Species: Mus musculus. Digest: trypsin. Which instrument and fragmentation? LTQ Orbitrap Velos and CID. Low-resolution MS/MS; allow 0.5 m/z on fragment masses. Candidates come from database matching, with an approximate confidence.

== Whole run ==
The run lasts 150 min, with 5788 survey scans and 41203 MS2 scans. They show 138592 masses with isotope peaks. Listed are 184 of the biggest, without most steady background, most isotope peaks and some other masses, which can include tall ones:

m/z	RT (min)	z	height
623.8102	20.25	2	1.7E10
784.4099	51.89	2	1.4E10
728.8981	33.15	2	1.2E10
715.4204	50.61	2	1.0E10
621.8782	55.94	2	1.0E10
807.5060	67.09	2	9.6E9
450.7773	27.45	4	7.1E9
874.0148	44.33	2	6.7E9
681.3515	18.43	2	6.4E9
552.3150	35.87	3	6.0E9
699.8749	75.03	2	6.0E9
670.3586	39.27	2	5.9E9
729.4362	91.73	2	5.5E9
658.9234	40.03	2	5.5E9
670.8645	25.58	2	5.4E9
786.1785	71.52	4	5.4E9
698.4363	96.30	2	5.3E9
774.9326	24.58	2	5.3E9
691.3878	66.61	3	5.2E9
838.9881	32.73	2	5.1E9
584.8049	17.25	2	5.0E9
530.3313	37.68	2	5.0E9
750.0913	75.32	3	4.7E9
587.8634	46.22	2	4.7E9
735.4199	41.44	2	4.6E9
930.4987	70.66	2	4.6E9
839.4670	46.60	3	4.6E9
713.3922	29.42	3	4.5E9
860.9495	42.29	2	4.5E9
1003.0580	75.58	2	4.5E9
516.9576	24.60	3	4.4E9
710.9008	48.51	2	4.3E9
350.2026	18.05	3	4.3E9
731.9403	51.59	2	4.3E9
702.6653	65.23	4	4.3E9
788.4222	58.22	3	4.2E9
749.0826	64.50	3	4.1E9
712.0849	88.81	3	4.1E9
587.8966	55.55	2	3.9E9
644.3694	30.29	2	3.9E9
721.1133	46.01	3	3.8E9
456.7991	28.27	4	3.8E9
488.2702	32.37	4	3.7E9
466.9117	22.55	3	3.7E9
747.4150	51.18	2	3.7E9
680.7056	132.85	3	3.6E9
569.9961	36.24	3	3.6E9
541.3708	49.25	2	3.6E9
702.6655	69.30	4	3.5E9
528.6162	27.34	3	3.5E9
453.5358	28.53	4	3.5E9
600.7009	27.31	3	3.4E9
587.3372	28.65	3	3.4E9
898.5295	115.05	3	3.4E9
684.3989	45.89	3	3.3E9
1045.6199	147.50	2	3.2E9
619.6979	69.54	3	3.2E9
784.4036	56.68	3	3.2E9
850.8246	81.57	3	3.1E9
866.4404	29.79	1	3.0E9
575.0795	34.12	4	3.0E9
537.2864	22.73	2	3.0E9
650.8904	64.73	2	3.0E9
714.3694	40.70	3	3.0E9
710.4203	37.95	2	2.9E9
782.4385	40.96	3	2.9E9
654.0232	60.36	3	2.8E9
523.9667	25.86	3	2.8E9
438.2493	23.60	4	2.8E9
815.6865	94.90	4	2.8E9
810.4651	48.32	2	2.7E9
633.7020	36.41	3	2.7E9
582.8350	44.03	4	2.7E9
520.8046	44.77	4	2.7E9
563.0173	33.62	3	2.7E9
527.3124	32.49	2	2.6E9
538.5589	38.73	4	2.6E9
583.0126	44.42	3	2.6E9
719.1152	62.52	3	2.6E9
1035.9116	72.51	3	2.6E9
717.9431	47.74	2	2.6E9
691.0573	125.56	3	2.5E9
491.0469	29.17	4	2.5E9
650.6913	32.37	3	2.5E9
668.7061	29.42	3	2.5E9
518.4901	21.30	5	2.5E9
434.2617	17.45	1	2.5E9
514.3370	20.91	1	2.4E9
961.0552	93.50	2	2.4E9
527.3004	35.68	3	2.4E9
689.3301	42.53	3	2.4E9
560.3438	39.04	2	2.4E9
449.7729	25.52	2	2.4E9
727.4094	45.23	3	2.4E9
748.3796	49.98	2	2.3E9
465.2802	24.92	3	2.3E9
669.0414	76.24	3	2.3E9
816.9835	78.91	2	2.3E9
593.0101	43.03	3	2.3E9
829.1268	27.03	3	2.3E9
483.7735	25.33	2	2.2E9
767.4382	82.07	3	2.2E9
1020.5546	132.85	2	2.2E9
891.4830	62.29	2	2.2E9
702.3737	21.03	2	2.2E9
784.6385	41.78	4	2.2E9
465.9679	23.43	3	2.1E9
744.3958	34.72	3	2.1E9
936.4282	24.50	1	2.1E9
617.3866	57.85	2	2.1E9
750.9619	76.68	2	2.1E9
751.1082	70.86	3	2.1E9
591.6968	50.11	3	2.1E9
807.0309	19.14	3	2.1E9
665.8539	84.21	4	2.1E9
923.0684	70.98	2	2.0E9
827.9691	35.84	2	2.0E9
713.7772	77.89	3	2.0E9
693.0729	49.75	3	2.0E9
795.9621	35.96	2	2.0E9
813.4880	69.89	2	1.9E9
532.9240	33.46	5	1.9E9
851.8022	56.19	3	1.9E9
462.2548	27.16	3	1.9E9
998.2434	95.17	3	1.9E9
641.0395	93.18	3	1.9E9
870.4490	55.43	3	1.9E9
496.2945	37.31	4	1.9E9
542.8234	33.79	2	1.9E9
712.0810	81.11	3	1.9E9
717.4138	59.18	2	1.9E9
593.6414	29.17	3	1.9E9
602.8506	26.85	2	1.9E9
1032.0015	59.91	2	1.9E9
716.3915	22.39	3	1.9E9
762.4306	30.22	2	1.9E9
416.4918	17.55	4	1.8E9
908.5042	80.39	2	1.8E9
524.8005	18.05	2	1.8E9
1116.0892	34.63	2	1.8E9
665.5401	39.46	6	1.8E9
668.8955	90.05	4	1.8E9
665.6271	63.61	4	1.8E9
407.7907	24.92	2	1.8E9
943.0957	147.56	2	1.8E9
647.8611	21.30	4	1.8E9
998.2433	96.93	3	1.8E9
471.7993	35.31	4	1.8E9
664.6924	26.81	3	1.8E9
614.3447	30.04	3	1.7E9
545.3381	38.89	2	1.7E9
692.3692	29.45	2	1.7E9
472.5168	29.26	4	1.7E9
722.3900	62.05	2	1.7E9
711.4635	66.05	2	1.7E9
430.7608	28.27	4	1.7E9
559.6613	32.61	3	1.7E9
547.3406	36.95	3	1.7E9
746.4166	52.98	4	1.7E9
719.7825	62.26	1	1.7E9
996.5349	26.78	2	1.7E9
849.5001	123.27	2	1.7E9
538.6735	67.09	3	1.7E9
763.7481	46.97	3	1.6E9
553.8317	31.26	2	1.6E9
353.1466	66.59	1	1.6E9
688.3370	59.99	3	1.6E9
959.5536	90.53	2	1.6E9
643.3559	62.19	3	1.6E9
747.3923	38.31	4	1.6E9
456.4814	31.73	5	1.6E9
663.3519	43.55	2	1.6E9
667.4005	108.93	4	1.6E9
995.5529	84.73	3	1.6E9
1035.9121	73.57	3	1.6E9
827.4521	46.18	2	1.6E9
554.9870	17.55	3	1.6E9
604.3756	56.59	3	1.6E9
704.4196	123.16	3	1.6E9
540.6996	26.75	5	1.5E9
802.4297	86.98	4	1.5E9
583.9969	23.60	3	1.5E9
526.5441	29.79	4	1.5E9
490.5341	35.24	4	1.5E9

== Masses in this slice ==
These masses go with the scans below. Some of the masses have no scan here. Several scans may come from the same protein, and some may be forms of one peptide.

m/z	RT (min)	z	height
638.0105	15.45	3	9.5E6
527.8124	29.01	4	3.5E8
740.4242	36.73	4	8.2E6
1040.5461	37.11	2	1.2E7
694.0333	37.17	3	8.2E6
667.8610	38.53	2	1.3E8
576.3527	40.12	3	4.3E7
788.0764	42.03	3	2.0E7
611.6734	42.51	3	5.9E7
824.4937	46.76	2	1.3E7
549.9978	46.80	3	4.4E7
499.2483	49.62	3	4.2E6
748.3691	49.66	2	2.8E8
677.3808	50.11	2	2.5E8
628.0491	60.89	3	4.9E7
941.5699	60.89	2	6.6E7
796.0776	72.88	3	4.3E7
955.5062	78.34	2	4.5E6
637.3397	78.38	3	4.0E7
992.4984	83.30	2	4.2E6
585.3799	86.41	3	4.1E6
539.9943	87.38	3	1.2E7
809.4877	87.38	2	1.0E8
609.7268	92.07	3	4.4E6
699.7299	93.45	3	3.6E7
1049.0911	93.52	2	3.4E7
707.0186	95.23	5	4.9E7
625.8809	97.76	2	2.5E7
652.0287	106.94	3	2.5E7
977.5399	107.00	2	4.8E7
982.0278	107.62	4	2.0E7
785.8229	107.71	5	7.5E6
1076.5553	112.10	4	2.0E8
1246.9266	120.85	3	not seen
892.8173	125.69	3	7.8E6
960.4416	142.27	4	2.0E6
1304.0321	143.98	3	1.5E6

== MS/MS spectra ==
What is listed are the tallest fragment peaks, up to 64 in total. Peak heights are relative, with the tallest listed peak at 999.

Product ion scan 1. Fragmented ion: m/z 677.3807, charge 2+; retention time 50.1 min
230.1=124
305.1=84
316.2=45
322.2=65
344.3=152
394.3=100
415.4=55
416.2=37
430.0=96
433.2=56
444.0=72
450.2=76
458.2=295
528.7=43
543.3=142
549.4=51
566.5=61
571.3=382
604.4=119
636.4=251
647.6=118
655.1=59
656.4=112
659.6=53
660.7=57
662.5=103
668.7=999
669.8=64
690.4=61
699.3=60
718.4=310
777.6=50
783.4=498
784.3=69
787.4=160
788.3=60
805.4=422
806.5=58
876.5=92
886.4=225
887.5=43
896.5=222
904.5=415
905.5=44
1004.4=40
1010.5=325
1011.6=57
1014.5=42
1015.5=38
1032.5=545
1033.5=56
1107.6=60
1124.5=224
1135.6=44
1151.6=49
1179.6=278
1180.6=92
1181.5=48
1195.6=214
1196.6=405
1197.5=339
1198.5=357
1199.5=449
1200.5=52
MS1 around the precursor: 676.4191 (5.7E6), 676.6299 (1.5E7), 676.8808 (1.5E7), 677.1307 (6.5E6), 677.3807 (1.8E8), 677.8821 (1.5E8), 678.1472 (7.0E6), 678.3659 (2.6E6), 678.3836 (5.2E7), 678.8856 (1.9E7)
Candidate sequences: {"(+229.16)-NNLFSVQFR": "very high"}
Protein: Presequence protease, mitochondrial (Pitrm1, Q8K411)
Peak labels:
668.7 → prec-18(2+)
1032.5 → b7
783.4 → y6
805.4 → b5
904.5 → b6
571.3 → b3
1010.5 → y8
718.4 → b4
458.2 → b2
1179.6 → b8
636.4 → y5
886.4 → b6-18
896.5 → y7
787.4 → b5-18
344.3 → b1
543.3 → a3
1180.6 → b8 iso1
876.5 → a6
305.1 → y2-17
450.2 → y3
784.3 → y6 iso1
322.2 → y2
690.4 → a4
788.3 → b5-18 iso1
806.5 → b5 iso1
1011.6 → y8 iso1
433.2 → y3-17
1033.5 → b7 iso1
549.4 → y4
1151.6 → a8
316.2 → a1
905.5 → b6 iso1
1014.5 → b7-18

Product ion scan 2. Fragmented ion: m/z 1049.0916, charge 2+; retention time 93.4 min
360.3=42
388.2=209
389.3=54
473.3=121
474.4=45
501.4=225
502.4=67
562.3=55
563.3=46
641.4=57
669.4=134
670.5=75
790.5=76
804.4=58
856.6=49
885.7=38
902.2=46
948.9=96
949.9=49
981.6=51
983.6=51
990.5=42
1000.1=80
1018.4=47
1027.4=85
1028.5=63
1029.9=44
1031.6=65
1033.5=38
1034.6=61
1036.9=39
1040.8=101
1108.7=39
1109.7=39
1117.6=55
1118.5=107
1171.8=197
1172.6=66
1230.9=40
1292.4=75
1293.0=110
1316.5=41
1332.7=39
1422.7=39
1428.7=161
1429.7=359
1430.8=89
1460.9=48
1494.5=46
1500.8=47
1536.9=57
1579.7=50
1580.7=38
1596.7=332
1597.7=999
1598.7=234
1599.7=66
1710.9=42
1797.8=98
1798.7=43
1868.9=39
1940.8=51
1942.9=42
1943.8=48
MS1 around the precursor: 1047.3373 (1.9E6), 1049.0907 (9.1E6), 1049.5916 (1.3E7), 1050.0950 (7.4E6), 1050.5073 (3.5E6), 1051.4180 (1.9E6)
Candidate sequences: {"(+229.16)-ASLPAPTIQSLNLSWNR": "very high"}
Protein: Tsukushi (Tsku, Q8CBR6)
Peak labels:
1596.7 → y14
501.4 → b3
388.2 → b2
1428.7 → y12
669.4 → b5
473.3 → a3
1040.8 → prec-17(2+)
670.5 → b5 iso1
502.4 → b3 iso1
641.4 → a5
1117.6 → y9
562.3 → y4
389.3 → b2 iso1
1579.7 → y14-17
360.3 → a2
1108.7 → b9
1422.7 → b12
1580.7 → y14-17 iso1

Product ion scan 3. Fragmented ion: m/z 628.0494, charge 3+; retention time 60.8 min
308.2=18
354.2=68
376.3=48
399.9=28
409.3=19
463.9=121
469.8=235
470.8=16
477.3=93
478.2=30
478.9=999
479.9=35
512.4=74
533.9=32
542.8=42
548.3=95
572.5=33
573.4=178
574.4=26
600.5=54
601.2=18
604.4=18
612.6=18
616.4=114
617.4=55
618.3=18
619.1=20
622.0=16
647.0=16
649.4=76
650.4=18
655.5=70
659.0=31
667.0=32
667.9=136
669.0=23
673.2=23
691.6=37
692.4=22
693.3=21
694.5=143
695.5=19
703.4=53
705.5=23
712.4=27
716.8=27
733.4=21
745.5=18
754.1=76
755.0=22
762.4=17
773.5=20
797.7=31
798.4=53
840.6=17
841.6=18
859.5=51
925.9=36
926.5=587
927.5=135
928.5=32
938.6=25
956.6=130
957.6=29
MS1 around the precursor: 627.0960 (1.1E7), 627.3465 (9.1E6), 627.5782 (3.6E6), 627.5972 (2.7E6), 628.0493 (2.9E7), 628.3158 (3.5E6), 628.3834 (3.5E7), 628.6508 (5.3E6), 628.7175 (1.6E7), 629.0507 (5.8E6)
Candidate sequences: {"(+229.16)-MVIPQQPPLTATK(+229.16)": "very high"}
Protein: Lipoma-preferred partner homolog (Lpp, Q8BFW7)
Peak labels:
478.9 → y7(2+)
926.5 → b6
469.8 → y7-18(2+)
573.4 → b3
694.5 → b11-18(2+)
667.9 → b10(2+)
927.5 → b6 iso1
956.6 → y7
463.9 → b6(2+)
548.3 → y3
477.3 → y2
649.4 → y4
754.1 → b12(2+)
655.5 → y10(2+)
798.4 → b5
859.5 → y6
376.3 → y1
542.8 → y8(2+)
478.2 → y2 iso1
957.6 → y7 iso1
574.4 → b3 iso1
650.4 → y4 iso1

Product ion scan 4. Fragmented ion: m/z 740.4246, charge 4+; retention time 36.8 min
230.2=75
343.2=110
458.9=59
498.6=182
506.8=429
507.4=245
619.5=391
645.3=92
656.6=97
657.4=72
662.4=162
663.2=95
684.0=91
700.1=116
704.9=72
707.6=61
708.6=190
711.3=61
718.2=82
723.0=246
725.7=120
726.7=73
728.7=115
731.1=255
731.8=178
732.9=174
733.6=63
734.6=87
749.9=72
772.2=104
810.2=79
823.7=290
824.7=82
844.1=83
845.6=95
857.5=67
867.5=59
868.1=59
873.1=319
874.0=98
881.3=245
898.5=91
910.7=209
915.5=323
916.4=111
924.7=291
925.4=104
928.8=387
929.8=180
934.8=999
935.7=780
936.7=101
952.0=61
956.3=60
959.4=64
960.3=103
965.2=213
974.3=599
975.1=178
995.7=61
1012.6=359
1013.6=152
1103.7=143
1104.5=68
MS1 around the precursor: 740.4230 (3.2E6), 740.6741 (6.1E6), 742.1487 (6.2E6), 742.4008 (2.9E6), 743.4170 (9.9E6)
Candidate sequences: {"(+229.16)-LSSQLSEEK(+229.16)WNSVPPASAGK(+229.16)R": "very high"}
Protein: Protein LYRIC (Mtdh, Q80WJ7)
Peak labels:
974.3 → b13(2+)
506.8 → y8(2+)
619.5 → y13(3+)
928.8 → y13(2+)
1012.6 → y8
915.5 → y7
873.1 → y20(3+)
924.7 → b12(2+)
731.1 → b9(2+)
881.3 → b11(2+)
965.2 → b13-18(2+)
1013.6 → y8 iso1
1103.7 → b8
916.4 → y7 iso1
343.2 → b1
845.6 → b6
645.3 → b4
898.5 → y7-17
734.6 → y16(3+)
844.1 → y19(3+)
749.9 → y12(2+)
1104.5 → b8 iso1

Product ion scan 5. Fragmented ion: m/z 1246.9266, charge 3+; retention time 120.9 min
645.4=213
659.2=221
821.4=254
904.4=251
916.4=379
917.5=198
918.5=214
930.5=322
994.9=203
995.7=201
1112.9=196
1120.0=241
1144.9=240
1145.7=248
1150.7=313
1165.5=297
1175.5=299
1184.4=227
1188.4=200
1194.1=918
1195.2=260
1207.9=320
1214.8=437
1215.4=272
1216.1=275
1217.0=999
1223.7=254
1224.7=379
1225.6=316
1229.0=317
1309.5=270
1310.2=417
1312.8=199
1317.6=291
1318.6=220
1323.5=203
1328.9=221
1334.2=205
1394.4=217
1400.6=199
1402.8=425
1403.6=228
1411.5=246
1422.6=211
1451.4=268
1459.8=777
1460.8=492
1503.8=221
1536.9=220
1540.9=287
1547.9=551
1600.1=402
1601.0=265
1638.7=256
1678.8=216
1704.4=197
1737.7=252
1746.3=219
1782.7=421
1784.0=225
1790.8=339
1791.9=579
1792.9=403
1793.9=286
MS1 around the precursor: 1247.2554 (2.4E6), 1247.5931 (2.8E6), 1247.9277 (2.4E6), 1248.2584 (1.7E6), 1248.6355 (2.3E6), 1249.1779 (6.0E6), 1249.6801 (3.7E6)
Candidate sequences: {"(+229.16)-AYC(+125.05)EPC(+125.05)YINTLEQC(+125.05)SVC(+125.05)SK(+229.16)PIMER": "very high"}
Protein: Lipoma-preferred partner homolog (Lpp, Q8BFW7)
Peak labels:
1459.8 → y20(2+)
1547.9 → b19(2+)
1782.7 → b23(2+)
930.5 → y12(2+)
1317.6 → y8
1215.4 → y17(2+)
1309.5 → b7
1638.7 → y22(2+)
821.4 → b4
1411.5 → y19(2+)
1503.8 → y10
1318.6 → y8 iso1
918.5 → b5
645.4 → y5
1422.6 → b8
994.9 → y13(2+)

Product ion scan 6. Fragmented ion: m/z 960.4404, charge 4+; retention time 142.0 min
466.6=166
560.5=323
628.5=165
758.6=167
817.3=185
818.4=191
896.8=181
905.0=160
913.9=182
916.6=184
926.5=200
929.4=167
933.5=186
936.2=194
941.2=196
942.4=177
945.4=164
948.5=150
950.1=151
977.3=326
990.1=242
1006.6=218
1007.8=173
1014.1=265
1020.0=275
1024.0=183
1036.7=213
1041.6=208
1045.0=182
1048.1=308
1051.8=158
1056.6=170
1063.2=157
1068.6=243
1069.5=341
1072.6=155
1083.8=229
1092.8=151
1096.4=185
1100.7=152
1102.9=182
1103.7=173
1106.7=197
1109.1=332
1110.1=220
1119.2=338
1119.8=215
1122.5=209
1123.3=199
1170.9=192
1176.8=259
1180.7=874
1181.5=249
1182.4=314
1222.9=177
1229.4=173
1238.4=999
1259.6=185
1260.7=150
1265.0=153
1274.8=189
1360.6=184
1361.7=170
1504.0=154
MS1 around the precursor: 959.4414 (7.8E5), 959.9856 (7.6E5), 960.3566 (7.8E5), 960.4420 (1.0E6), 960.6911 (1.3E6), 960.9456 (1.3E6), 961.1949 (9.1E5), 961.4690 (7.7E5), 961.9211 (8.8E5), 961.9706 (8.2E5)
Candidate sequences: {"(+229.16)-SIFSGIDGLSSADPSSDWNAPAEEWGNWVDEDR": "high"}
Protein: a variant or close relative of Protein LYRIC (Mtdh, Q80WJ7)
Peak labels:
1238.4 → y21(2+)
1180.7 → y20(2+)
1119.2 → b20(2+)
1083.8 → b19(2+)
1006.6 → b8
1119.8 → b9
933.5 → y7
1360.6 → y24(2+)
1045.0 → y17(2+)

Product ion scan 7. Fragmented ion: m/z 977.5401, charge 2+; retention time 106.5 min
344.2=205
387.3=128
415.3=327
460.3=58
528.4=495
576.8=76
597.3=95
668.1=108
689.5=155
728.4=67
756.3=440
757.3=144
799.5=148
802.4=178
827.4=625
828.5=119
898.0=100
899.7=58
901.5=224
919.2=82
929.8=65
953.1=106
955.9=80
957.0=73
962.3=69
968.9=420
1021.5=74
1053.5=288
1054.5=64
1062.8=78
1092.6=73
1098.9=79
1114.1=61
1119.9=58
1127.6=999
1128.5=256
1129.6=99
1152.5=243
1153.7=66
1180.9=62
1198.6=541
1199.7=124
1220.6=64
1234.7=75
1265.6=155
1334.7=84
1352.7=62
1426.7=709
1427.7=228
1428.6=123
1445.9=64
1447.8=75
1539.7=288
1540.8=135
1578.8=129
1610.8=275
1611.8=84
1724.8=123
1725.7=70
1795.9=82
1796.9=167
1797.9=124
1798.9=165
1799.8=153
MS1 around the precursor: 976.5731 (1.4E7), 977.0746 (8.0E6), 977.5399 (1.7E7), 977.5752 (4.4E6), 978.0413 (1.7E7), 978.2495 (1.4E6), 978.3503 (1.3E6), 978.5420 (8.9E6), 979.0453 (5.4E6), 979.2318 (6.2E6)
Candidate sequences: {"(+229.16)-NALC(+125.05)APEVISLINSR": "very high"}
Protein: FAS-associated factor 2 (Faf2, Q3TDN2)
Peak labels:
1127.6 → y10
1426.7 → y12
827.4 → b5
1198.6 → y11
528.4 → b3
756.3 → b4
968.9 → prec-18(2+)
415.3 → b2
1053.5 → b7
1539.7 → y13
1610.8 → y14
1128.5 → y10 iso1
1152.5 → b8
1427.7 → y12 iso1
901.5 → y8
344.2 → b1
802.4 → y7
689.5 → y6
1265.6 → b9
799.5 → a5
757.3 → b4 iso1
1540.8 → y13 iso1
1578.8 → b12
387.3 → a2
1199.7 → y11 iso1
828.5 → b5 iso1
1611.8 → y14 iso1
1334.7 → b10-18
1447.8 → b11-18
728.4 → a4
1153.7 → b8 iso1
1054.5 → b7 iso1
1352.7 → b10

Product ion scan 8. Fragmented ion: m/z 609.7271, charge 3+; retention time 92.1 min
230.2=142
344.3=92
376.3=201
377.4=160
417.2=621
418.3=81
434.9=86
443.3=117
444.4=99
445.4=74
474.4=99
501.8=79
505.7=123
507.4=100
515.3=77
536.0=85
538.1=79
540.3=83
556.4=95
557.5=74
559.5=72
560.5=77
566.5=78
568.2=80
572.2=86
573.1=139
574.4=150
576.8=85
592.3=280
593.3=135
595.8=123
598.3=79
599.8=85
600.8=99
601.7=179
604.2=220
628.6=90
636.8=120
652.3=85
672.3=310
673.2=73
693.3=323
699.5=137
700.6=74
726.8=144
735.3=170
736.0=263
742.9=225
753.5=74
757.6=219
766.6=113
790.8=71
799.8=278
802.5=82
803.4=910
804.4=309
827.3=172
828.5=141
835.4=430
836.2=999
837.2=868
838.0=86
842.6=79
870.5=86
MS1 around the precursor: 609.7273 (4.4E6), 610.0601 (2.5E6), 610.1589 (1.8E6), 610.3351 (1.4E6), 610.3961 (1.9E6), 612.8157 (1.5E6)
Candidate sequences: {"(+229.16)-NVIQSVLQAIRK(+229.16)": "very high"}
Protein: Cytoplasmic FMR1-interacting protein 1 (Cyfip1, Q7TMB8)
Peak labels:
693.3 → y10(2+)
742.9 → y11(2+)
376.3 → y1
726.8 → b11(2+)
699.5 → y4-17
636.8 → y9(2+)
443.3 → b2
556.4 → b3 or b8(2+)
344.3 → b1
870.5 → b6
515.3 → y2-17
700.6 → y4-17 iso1
753.5 → b5-18

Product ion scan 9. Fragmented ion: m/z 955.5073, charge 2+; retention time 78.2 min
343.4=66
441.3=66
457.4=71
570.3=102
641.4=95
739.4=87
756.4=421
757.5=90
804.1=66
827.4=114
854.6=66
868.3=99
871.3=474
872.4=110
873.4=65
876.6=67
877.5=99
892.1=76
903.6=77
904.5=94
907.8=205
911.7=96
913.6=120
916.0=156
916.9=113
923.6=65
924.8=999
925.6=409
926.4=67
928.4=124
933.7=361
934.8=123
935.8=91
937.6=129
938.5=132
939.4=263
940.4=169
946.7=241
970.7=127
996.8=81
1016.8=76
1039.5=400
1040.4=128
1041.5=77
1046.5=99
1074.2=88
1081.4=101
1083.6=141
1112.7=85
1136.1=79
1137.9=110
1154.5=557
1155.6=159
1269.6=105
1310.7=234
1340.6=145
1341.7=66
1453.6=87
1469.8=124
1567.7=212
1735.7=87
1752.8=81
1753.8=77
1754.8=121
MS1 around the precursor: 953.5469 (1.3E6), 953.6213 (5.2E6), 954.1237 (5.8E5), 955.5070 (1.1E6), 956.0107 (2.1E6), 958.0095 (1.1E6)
Candidate sequences: {"(+229.16)-INLADDVLAWEHER": "very high"}
Protein: BOS complex subunit NCLN (Ncln, Q8VCM8)
Peak labels:
1154.5 → y9
871.3 → b6
756.4 → b5
1039.5 → y8
946.7 → prec-18(2+)
1567.7 → y13
940.4 → y7
1155.6 → y9 iso1
1340.6 → y11
1083.6 → b8
1040.4 → y8 iso1
1469.8 → b11
827.4 → y6
872.4 → b6 iso1
1269.6 → y10
570.3 → b3 or y4
641.4 → b4
757.5 → b5 iso1
1453.6 → y12
1735.7 → b13
739.4 → b5-17
457.4 → b2
804.1 → b12(2+)
441.3 → y3
343.4 → b1
1341.7 → y11 iso1

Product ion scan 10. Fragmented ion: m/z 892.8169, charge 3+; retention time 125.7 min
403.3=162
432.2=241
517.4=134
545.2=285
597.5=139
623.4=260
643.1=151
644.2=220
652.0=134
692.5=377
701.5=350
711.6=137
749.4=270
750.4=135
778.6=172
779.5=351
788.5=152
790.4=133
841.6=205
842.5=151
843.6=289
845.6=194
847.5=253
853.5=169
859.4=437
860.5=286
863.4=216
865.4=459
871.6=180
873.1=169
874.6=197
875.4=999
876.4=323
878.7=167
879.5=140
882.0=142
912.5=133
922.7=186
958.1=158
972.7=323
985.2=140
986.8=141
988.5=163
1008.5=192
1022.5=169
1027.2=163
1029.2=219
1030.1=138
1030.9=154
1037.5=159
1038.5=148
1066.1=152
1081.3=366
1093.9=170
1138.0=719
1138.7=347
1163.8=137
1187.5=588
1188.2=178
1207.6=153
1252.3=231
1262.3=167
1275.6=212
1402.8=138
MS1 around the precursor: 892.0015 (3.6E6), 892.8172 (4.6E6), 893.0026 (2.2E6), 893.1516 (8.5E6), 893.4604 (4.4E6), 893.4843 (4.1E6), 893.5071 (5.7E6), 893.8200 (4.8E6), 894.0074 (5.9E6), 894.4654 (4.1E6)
Candidate sequences: {"(+229.16)-VQVLTAGSLM(+15.99)GVGDMISQQLVER": "high"}
Protein: Mitochondrial inner membrane protein Mpv17 (Mpv17, P19258)
Peak labels:
1138.0 → b20(2+)
1187.5 → b21(2+)
859.4 → y7
692.5 → b12-18(2+)
1081.3 → b19(2+)
701.5 → b12(2+)
972.7 → y8
860.5 → y7 iso1
644.2 → y5
1275.6 → y11
841.6 → b6
778.6 → b14-18(2+)
403.3 → y3
652.0 → b11(2+)
790.4 → y14(2+)

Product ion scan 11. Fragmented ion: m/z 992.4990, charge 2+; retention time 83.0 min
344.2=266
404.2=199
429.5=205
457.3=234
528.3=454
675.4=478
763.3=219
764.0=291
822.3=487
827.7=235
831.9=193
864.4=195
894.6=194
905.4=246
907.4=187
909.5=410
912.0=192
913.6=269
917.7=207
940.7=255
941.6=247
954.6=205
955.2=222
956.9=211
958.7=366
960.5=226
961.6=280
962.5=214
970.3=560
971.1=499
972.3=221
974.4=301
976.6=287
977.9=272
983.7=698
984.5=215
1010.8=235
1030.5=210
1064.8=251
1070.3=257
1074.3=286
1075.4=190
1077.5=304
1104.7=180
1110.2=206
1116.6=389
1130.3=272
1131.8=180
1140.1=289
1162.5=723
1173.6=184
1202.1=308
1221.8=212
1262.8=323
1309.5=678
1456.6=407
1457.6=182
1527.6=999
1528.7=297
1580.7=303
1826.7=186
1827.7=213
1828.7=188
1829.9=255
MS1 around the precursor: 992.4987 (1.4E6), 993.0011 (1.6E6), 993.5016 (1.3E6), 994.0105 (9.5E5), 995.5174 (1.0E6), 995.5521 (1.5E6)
Candidate sequences: {"(+229.16)-NIAFFSTNC(+125.05)VEGTAR": "very high"}
Protein: Sodium/potassium-transporting ATPase subunit alpha-1 (Atp1a1, Q8VDN2)
Peak labels:
1527.6 → y13
1162.5 → y10
983.7 → prec-18(2+)
1309.5 → y11
822.3 → b5
675.4 → b4
528.3 → b3
909.5 → b6
1456.6 → y12
1580.7 → b11
974.4 → y8
1528.7 → y13 iso1
344.2 → b1
457.3 → b2
404.2 → y4
1457.6 → y12 iso1

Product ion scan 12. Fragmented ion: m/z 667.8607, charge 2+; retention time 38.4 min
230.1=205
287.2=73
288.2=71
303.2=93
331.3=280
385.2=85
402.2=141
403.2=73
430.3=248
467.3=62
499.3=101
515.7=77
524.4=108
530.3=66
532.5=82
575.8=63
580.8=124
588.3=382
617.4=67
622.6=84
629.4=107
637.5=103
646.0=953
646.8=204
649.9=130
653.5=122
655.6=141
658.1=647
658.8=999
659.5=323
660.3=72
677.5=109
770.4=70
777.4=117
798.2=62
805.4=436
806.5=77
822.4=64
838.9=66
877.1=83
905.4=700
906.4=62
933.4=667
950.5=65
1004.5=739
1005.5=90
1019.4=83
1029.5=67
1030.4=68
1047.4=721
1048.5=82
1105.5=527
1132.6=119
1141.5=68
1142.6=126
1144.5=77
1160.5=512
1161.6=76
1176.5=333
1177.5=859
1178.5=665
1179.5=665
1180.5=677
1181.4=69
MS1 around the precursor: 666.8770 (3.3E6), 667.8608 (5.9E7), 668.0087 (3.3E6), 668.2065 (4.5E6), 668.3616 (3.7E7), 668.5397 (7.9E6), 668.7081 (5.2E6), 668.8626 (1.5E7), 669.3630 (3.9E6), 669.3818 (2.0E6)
Candidate sequences: {"(+229.16)-TVC(+125.05)FQNLR": "very high"}
Protein: Cytoplasmic FMR1-interacting protein 1 (Cyfip1, Q7TMB8)
Peak labels:
658.8 → prec-18(2+)
1004.5 → y7
1047.4 → b6
905.4 → y6
933.4 → b5
1160.5 → b7
805.4 → b4
331.3 → b1
430.3 → b2
402.2 → y3
1142.6 → b7-18
1132.6 → a7
777.4 → a4
677.5 → y5
303.2 → a1
1005.5 → y7 iso1
385.2 → y3-17
1048.5 → b6 iso1
806.5 → b4 iso1
1161.6 → b7 iso1
288.2 → y2
1030.4 → b6-17
1029.5 → b6-18
530.3 → y4
906.4 → y6 iso1

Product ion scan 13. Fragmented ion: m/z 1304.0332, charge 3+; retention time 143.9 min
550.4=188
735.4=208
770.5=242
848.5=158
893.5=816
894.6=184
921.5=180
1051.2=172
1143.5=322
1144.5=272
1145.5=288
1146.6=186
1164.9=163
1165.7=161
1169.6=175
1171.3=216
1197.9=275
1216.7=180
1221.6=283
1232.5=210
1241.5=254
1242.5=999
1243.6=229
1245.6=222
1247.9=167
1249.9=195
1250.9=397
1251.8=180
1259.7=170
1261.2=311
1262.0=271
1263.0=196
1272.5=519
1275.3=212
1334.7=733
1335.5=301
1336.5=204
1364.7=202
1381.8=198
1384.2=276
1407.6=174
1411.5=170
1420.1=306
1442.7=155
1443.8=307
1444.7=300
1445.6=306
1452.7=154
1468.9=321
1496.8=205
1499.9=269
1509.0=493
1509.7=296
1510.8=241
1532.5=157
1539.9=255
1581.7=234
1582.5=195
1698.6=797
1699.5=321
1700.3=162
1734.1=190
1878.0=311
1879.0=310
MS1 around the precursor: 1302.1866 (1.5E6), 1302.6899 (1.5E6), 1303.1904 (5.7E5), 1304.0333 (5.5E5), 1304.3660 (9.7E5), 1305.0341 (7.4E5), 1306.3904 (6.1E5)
Candidate sequences: {"(+229.16)-LTAPSC(+125.05)SEVPLQ(+0.98)GYQQALEASMK(+229.16)PFVSSK(+229.16)": "low", "(+229.16)-LTAPSC(+125.05)SEVPLQGYQQ(+0.98)ALEASMK(+229.16)PFVSSK(+229.16)": "very low", "(+229.16)-LTAPSC(+125.05)SEVPLQGYQ(+0.98)QALEASMK(+229.16)PFVSSK(+229.16)": "very low"}
These differ only in where the modification sits.
Protein: Enoyl-[acyl-carrier-protein] reductase, mitochondrial (Mecr, Q9DCS3)
Peak labels for the leading candidate:
1242.5 → b9
893.5 → y6
1698.6 → y26(2+)
1334.7 → y20(2+)
1509.0 → b23(2+)
1250.9 → y7
1143.5 → b8
1468.9 → y9
1221.6 → b20(2+)
1384.2 → y21(2+)
1144.5 → b8 iso1
1539.9 → y10
770.5 → y10(2+)
1581.7 → b12
1243.6 → b9 iso1
1381.8 → y8
1734.1 → y27(2+)
550.4 → y3
894.6 → y6 iso1
1251.8 → y7 iso1
1452.7 → b11

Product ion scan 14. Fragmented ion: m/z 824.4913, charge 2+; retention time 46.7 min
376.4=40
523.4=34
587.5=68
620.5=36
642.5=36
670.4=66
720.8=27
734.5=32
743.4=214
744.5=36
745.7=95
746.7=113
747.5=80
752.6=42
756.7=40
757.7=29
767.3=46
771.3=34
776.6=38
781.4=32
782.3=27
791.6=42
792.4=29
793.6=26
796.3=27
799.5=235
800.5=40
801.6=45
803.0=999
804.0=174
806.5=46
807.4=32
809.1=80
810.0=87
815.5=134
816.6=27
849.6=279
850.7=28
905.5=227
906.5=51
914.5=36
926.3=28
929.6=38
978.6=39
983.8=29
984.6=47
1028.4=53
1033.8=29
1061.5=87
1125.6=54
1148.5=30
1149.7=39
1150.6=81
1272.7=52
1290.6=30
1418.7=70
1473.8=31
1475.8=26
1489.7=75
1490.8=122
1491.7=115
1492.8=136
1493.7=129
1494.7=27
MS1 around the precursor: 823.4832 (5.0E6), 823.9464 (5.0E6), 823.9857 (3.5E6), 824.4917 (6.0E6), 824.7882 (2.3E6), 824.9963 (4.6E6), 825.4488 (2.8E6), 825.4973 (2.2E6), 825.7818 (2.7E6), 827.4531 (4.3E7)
Candidate sequences: {"(+229.16)-K(+229.16)FDEFFK(+229.16)": "very high"}
Protein: Glypican-4 (Gpc4, P51655)
Peak labels:
849.6 → b3
799.5 → y4
815.5 → prec-18(2+)
1061.5 → y6
587.5 → b1
670.4 → y3
1125.6 → b5
1272.7 → b6
376.4 → y1
800.5 → y4 iso1
978.6 → b4
914.5 → y5
523.4 → y2
781.4 → y4-18
734.5 → b2
850.7 → b3 iso1

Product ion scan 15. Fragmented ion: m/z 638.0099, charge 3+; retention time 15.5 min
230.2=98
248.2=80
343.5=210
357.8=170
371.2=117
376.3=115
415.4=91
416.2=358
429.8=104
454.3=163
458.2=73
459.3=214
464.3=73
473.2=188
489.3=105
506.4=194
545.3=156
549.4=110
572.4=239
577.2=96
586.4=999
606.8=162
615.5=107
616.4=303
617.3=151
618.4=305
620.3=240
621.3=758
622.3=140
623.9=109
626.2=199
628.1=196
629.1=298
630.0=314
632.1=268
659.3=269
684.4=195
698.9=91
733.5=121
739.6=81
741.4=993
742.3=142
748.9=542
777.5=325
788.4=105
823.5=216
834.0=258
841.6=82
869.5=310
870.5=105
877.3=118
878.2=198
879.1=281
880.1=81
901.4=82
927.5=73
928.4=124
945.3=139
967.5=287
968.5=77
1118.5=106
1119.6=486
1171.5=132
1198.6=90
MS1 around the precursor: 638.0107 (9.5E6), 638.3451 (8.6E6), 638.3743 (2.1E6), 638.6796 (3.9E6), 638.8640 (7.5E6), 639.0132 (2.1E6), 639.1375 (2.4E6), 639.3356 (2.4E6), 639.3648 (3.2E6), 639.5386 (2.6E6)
Candidate sequences: {"(+229.16)-ARQEGSSPEPVEGLAR": "very high"}
Protein: Bcl-2-binding component 3 (Bbc3, Q99ML1)
Peak labels:
586.4 → b9(2+)
741.4 → y7
748.9 → b12(2+)
416.2 → y4
777.5 → b13(2+)
869.5 → b15(2+)
967.5 → y9
632.1 → prec-18(3+)
834.0 → b14(2+)
684.4 → b11(2+)
473.2 → b7(2+)
357.8 → b4(2+)
545.3 → y5
742.3 → y7 iso1
945.3 → b7
1171.5 → b9
928.4 → b7-17
371.2 → y7(2+)
429.8 → b6(2+)
1198.6 → y12
968.5 → y9 iso1
464.3 → b7-18(2+)
927.5 → b7-18

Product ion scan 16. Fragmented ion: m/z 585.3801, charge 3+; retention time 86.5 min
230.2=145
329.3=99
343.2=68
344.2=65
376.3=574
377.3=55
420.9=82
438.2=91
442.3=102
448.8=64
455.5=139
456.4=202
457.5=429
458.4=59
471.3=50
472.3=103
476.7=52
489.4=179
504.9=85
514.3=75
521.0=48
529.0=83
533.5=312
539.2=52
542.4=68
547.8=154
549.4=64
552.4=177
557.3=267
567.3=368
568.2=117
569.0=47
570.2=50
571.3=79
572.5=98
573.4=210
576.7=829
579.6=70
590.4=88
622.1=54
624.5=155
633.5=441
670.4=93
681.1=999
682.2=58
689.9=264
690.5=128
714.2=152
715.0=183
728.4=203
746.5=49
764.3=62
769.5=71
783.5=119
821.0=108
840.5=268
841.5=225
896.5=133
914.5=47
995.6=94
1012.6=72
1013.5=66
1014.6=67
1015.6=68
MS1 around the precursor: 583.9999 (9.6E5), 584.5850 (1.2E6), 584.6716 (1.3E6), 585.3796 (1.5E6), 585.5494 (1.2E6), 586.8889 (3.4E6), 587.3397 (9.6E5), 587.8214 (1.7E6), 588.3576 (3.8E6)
Candidate sequences: {"(+229.16)-VELVVAPAGVTLK(+229.16)": "very high"}
Protein: Inosine-5'-monophosphate dehydrogenase 1 (Impdh1, P50096)
Peak labels:
681.1 → b12-18(2+)
376.3 → y1
633.5 → b11(2+)
457.5 → y7(2+)
533.5 → b9(2+)
840.5 → b6
689.9 → b12(2+)
573.4 → y3-17
728.4 → y5-18
489.4 → y2
624.5 → b11-18(2+)
472.3 → y2-17
329.3 → b1
572.5 → y3-18
670.4 → b4
590.4 → y3
504.9 → b8(2+)
420.9 → b6(2+)
571.3 → b3
769.5 → b5
579.6 → prec-18(3+)
377.3 → y1 iso1
471.3 → y2-18
746.5 → y5
914.5 → y7

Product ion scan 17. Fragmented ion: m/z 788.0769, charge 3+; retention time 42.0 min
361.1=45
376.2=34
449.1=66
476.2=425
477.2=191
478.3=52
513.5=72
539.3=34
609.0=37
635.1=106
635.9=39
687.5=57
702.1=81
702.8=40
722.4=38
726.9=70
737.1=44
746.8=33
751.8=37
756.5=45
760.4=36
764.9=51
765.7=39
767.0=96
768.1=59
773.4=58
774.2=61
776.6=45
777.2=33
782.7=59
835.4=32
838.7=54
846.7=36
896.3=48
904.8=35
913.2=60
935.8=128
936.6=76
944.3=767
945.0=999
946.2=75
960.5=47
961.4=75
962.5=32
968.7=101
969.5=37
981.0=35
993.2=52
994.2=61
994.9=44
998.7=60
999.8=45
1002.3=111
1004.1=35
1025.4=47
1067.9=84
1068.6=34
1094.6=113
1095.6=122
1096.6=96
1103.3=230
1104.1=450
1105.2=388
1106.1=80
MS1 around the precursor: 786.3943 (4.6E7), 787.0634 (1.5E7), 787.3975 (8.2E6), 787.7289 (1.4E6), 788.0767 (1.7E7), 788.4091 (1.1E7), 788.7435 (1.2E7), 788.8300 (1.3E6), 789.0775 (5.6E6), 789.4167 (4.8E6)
Candidate sequences: {"(+229.16)-MDPNFMENEEK(+229.16)YK(+229.16)": "very high"}
Protein: Pre-mRNA-splicing factor CWC22 homolog (Cwc22, Q8C5N3)
Peak labels:
944.3 → y11(2+)
476.2 → b2
1094.6 → b7
635.1 → y6(2+)
361.1 → b1
376.2 → y1
539.3 → y2

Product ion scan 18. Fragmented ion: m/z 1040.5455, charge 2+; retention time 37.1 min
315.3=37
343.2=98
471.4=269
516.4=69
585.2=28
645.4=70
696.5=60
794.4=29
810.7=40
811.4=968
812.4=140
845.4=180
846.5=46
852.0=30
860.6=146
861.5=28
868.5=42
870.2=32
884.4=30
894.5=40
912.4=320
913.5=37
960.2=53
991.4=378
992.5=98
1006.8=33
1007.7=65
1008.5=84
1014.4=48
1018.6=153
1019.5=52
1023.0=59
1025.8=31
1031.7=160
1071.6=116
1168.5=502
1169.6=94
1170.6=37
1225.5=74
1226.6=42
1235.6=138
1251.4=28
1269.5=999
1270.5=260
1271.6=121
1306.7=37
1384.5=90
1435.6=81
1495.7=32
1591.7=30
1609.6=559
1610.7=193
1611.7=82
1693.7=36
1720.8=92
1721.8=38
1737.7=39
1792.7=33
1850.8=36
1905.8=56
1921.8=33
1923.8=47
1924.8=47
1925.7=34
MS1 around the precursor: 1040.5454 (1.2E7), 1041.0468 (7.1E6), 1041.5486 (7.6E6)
Candidate sequences: {"(+229.16)-IQPQDTPPEAEEEVIR": "very high"}
Protein: E3 ubiquitin-protein ligase RNF26 (Rnf26, Q8BUH7)
Peak labels:
1269.5 → y11
811.4 → b5
1609.6 → y14
1168.5 → y10
991.4 → b7-18
912.4 → b6
471.4 → b2
1270.5 → y11 iso1
1610.7 → y14 iso1
845.4 → y7
1031.7 → prec-18(2+)
860.6 → y15-18(2+)
812.4 → b5 iso1
1235.6 → b9
1071.6 → y9
343.2 → b1
1169.6 → y10 iso1
1720.8 → y15-17
1384.5 → y12
1435.6 → b11
645.4 → y5
516.4 → y4
696.5 → b4
1905.8 → b15
846.5 → y7 iso1
894.5 → b6-18
1737.7 → y15
1721.8 → y15-17 iso1
315.3 → a1
913.5 → b6 iso1
1306.7 → b10
1693.7 → b13
1792.7 → b14
1495.7 → y13-17
1591.7 → y14-18
884.4 → a6
794.4 → b5-17

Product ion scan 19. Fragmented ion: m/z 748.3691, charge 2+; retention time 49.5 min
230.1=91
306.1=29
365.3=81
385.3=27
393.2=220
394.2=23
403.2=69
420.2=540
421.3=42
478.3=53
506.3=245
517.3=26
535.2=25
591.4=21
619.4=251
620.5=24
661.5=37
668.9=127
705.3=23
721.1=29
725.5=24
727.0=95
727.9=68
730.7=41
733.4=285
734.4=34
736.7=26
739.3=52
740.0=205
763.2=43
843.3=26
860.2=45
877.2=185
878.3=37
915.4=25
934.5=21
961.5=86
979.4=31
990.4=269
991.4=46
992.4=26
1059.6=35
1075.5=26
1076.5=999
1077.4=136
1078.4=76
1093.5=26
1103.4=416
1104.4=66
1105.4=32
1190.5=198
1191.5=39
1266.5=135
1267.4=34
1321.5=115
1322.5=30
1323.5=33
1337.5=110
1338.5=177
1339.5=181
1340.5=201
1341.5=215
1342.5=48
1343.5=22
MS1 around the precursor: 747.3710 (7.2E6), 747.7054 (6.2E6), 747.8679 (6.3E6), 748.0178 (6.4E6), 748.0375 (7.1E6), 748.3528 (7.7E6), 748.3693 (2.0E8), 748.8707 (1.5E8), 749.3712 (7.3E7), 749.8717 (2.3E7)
Candidate sequences: {"(+229.16)-YLLNC(+125.05)DNMR": "very high"}
Protein: Presequence protease, mitochondrial (Pitrm1, Q8K411)
Peak labels:
1076.5 → b6
420.2 → y3
1103.4 → y8
733.4 → b4
990.4 → y7
619.4 → b3
506.3 → b2
393.2 → b1
1190.5 → b7
877.2 → y6
1077.4 → b6 iso1
1321.5 → b8
961.5 → b5
365.3 → a1
403.2 → y3-17
1104.4 → y8 iso1
478.3 → a2
739.3 → prec-18(2+)
991.4 → y7 iso1
860.2 → y6-17
763.2 → y5
421.3 → y3 iso1
1191.5 → b7 iso1
878.3 → y6 iso1
1059.6 → b6-17
734.4 → b4 iso1
1322.5 → b8 iso1
306.1 → y2
517.3 → y4-18
535.2 → y4
620.5 → b3 iso1
394.2 → b1 iso1
591.4 → a3

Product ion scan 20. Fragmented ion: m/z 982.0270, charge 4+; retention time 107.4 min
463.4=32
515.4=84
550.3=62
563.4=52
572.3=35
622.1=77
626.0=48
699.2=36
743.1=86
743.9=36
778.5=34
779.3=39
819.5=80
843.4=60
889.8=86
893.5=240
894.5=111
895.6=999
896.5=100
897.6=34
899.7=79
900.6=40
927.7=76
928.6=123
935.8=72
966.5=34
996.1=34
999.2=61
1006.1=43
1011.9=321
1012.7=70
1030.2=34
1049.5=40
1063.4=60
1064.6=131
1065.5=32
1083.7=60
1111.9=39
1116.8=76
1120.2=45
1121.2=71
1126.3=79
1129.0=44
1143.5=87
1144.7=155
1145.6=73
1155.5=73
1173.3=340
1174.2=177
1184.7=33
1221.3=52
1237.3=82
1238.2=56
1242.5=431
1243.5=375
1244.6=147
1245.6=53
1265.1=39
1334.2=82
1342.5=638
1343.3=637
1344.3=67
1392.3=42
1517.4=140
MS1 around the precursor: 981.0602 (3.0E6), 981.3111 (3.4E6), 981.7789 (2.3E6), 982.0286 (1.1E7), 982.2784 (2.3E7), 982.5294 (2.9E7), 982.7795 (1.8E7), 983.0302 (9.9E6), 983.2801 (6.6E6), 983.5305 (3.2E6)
Candidate sequences: {"(+229.16)-LTAPSC(+125.05)SEVPLQGYQQALEASM(+15.99)K(+229.16)PFVSSK(+229.16)": "very high"}
Protein: Enoyl-[acyl-carrier-protein] reductase, mitochondrial (Mecr, Q9DCS3)
Peak labels:
895.6 → y20(3+)
1342.5 → y20(2+)
1242.5 → b9
1243.5 → b9 iso1
1173.3 → y17(2+)
893.5 → y6
1144.7 → y16(2+)
1064.6 → b17(2+)
928.6 → y21(3+)
894.5 → y6 iso1
1143.5 → b8
743.1 → y9(2+)
515.4 → b3
1237.3 → y18(2+)
1121.2 → b18(2+)
550.3 → y3
999.2 → y14(2+)
1221.3 → b20(2+)
626.0 → y7(2+)
463.4 → y2

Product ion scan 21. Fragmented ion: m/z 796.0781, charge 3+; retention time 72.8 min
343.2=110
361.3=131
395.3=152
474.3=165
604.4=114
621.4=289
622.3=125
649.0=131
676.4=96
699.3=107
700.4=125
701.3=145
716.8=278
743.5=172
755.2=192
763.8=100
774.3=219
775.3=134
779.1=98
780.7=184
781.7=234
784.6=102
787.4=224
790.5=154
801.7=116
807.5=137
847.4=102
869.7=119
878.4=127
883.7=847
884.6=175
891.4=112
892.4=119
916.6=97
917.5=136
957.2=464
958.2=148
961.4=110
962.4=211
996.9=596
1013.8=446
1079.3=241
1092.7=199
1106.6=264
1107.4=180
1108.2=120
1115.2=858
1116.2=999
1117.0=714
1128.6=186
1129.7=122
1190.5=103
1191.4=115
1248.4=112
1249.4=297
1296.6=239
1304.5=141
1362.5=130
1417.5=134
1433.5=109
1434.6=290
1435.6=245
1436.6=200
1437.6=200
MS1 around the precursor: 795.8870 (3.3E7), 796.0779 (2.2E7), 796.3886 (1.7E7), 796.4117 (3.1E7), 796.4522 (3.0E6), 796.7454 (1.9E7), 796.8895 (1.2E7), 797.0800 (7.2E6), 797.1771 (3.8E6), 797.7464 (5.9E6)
Candidate sequences: {"(+229.16)-MLFWAC(+125.05)STNK(+229.16)PEGYR": "very high"}
Protein: FAS-associated factor 2 (Faf2, Q3TDN2)
Peak labels:
883.7 → y12(2+) or b10(2+)
996.9 → b12(2+)
957.2 → y13(2+)
1013.8 → y14(2+)
621.4 → y5 or b3
1106.6 → b6 or b14(2+)
1092.7 → y7
755.2 → y10(2+)
474.3 → b2
395.3 → y3
807.5 → b4
361.3 → b1
878.4 → b5
604.4 → y5-17 or b3-17
676.4 → y14(3+)

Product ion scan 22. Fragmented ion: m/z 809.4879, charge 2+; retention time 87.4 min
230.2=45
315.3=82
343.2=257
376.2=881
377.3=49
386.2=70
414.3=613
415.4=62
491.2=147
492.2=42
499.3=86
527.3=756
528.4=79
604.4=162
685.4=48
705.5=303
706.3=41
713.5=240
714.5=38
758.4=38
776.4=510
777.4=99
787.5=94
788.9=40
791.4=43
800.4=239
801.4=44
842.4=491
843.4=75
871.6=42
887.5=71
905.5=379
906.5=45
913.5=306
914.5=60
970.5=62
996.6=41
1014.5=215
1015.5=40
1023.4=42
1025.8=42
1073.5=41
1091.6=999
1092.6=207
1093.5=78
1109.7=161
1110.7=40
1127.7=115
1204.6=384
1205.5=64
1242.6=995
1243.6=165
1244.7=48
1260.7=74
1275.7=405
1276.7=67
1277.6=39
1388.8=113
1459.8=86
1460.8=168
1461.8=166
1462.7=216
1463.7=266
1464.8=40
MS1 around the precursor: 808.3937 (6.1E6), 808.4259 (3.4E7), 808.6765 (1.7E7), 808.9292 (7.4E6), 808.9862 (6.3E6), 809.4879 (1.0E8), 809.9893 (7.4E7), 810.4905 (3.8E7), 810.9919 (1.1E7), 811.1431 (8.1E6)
Candidate sequences: {"(+229.16)-LAIWEATLDK(+229.16)": "very high"}
Protein: Required for meiotic nuclear division protein 1 homolog (Rmnd1, Q8CI78)
Peak labels:
1091.6 → y7
1242.6 → b9
376.2 → y1
527.3 → b3
414.3 → b2
776.4 → y5
842.4 → b5
1275.7 → y9
1204.6 → y8
905.5 → y6
913.5 → b6
705.5 → y4
343.2 → b1
713.5 → b4
800.4 → prec-18(2+)
1014.5 → b7
1092.6 → y7 iso1
1243.6 → b9 iso1
604.4 → y3
1109.7 → b8-18
491.2 → y2
1127.7 → b8
777.4 → y5 iso1
499.3 → a3
315.3 → a1
528.4 → b3 iso1
843.4 → b5 iso1
887.5 → y6-18
386.2 → a2
1276.7 → y9 iso1
1205.5 → y8 iso1
415.4 → b2 iso1
914.5 → b6 iso1
377.3 → y1 iso1
685.4 → a4
906.5 → y6 iso1
492.2 → y2 iso1
996.6 → b7-18
1073.5 → y7-18
706.3 → y4 iso1
1015.5 → b7 iso1
1110.7 → b8-18 iso1
758.4 → y5-18
714.5 → b4 iso1

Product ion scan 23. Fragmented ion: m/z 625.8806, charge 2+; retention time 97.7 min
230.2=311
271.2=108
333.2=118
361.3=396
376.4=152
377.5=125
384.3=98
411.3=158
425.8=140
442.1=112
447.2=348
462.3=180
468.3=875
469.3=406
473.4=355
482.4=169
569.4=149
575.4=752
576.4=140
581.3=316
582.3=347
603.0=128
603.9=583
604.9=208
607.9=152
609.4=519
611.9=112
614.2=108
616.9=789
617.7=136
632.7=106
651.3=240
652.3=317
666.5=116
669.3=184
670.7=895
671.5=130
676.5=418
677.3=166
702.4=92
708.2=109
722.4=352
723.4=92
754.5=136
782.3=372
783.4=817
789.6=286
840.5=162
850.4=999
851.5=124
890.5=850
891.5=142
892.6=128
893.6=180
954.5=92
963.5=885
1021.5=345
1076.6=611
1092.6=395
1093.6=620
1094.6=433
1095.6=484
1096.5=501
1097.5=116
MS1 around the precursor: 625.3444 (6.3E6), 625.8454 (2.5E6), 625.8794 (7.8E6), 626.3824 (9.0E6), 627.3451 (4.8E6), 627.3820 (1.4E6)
Candidate sequences: {"(+229.16)-MTLFQLLR": "very high"}
Protein: NADH dehydrogenase [ubiquinone] 1 beta subcomplex subunit 1 (Ndufb1, P0DN34)
Peak labels:
850.4 → b5
963.5 → b6
890.5 → y7
616.9 → prec-18(2+)
575.4 → b3
1076.6 → b7
676.5 → y5
361.3 → b1
722.4 → b4
789.6 → y6
462.3 → b2
677.3 → y5 iso1
891.5 → y7 iso1
576.4 → b3 iso1
851.5 → b5 iso1
333.2 → a1
271.2 → y2-17
384.3 → y3-17
723.4 → b4 iso1

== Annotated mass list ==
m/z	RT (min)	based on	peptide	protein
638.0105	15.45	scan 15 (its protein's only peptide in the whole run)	(+229.16)-ARQEGSSPEPVEGLAR	Bbc3 (rests on one peptide)
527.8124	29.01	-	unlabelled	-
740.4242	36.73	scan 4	(+229.16)-LSSQLSEEK(+229.16)WNSVPPASAGK(+229.16)R	Mtdh
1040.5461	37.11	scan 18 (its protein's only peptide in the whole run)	(+229.16)-IQPQDTPPEAEEEVIR	Rnf26 (rests on one peptide)
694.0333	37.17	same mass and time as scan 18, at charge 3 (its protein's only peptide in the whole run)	(+229.16)-IQPQDTPPEAEEEVIR	Rnf26 (rests on one peptide)
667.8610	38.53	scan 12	(+229.16)-TVC(+125.05)FQNLR	Cyfip1
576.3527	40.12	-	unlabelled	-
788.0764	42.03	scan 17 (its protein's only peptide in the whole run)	(+229.16)-MDPNFMENEEK(+229.16)YK(+229.16)	Cwc22 (rests on one peptide)
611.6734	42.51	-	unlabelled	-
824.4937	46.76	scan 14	(+229.16)-K(+229.16)FDEFFK(+229.16)	Gpc4
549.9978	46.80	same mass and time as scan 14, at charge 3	(+229.16)-K(+229.16)FDEFFK(+229.16)	Gpc4
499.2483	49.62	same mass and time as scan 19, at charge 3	(+229.16)-YLLNC(+125.05)DNMR	Pitrm1
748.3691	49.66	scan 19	(+229.16)-YLLNC(+125.05)DNMR	Pitrm1
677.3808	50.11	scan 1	(+229.16)-NNLFSVQFR	Pitrm1
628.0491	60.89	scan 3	(+229.16)-MVIPQQPPLTATK(+229.16)	Lpp
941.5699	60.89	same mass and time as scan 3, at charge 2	(+229.16)-MVIPQQPPLTATK(+229.16)	Lpp
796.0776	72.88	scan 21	(+229.16)-MLFWAC(+125.05)STNK(+229.16)PEGYR	Faf2
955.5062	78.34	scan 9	(+229.16)-INLADDVLAWEHER	Ncln
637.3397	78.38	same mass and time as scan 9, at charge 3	(+229.16)-INLADDVLAWEHER	Ncln
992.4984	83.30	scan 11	(+229.16)-NIAFFSTNC(+125.05)VEGTAR	Atp1a1
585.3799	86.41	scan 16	(+229.16)-VELVVAPAGVTLK(+229.16)	Impdh1
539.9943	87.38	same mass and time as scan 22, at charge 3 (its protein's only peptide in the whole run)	(+229.16)-LAIWEATLDK(+229.16)	Rmnd1 (rests on one peptide)
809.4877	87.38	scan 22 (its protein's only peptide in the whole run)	(+229.16)-LAIWEATLDK(+229.16)	Rmnd1 (rests on one peptide)
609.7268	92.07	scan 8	(+229.16)-NVIQSVLQAIRK(+229.16)	Cyfip1
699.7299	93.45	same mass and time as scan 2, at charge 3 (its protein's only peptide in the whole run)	(+229.16)-ASLPAPTIQSLNLSWNR	Tsku (rests on one peptide)
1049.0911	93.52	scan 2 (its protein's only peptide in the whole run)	(+229.16)-ASLPAPTIQSLNLSWNR	Tsku (rests on one peptide)
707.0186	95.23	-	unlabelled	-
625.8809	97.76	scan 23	(+229.16)-MTLFQLLR	Ndufb1
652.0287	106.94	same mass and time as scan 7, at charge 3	(+229.16)-NALC(+125.05)APEVISLINSR	Faf2
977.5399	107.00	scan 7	(+229.16)-NALC(+125.05)APEVISLINSR	Faf2
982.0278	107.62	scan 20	(+229.16)-LTAPSC(+125.05)SEVPLQGYQQALEASM(+15.99)K(+229.16)PFVSSK(+229.16)	Mecr
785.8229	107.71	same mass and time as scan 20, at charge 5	(+229.16)-LTAPSC(+125.05)SEVPLQGYQQALEASM(+15.99)K(+229.16)PFVSSK(+229.16)	Mecr
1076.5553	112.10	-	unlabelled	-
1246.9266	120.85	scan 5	(+229.16)-AYC(+125.05)EPC(+125.05)YINTLEQC(+125.05)SVC(+125.05)SK(+229.16)PIMER	Lpp
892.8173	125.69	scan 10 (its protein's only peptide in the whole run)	(+229.16)-VQVLTAGSLM(+15.99)GVGDMISQQLVER	Mpv17 (rests on one peptide)
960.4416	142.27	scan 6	(+229.16)-SIFSGIDGLSSADPSSDWNAPAEEWGNWVDEDR	a variant or close relative of Mtdh
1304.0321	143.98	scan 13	(+229.16)-LTAPSC(+125.05)SEVPLQ(+0.98)GYQQALEASMK(+229.16)PFVSSK(+229.16) (site uncertain)	Mecr

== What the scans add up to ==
- Scans 1 and 19: 2 peptides of Presequence protease, mitochondrial (Pitrm1, Q8K411). These scans cover residues 85-93 and 771-779 of its 1036 residues.
- Scans 3 and 5: 2 peptides of Lipoma-preferred partner homolog (Lpp, Q8BFW7). These scans cover residues 165-177 and 464-487 of its 613 residues.
- Scans 4 and 6: 2 peptides of Protein LYRIC (Mtdh, Q80WJ7) or of its close relatives.
- Scans 7 and 21: 2 peptides of FAS-associated factor 2 (Faf2, Q3TDN2). These scans cover residues 191-220 of its 445 residues.
- Scans 8 and 12: 2 peptides of Cytoplasmic FMR1-interacting protein 1 (Cyfip1, Q7TMB8). These scans cover residues 505-516 and 991-998 of its 1253 residues.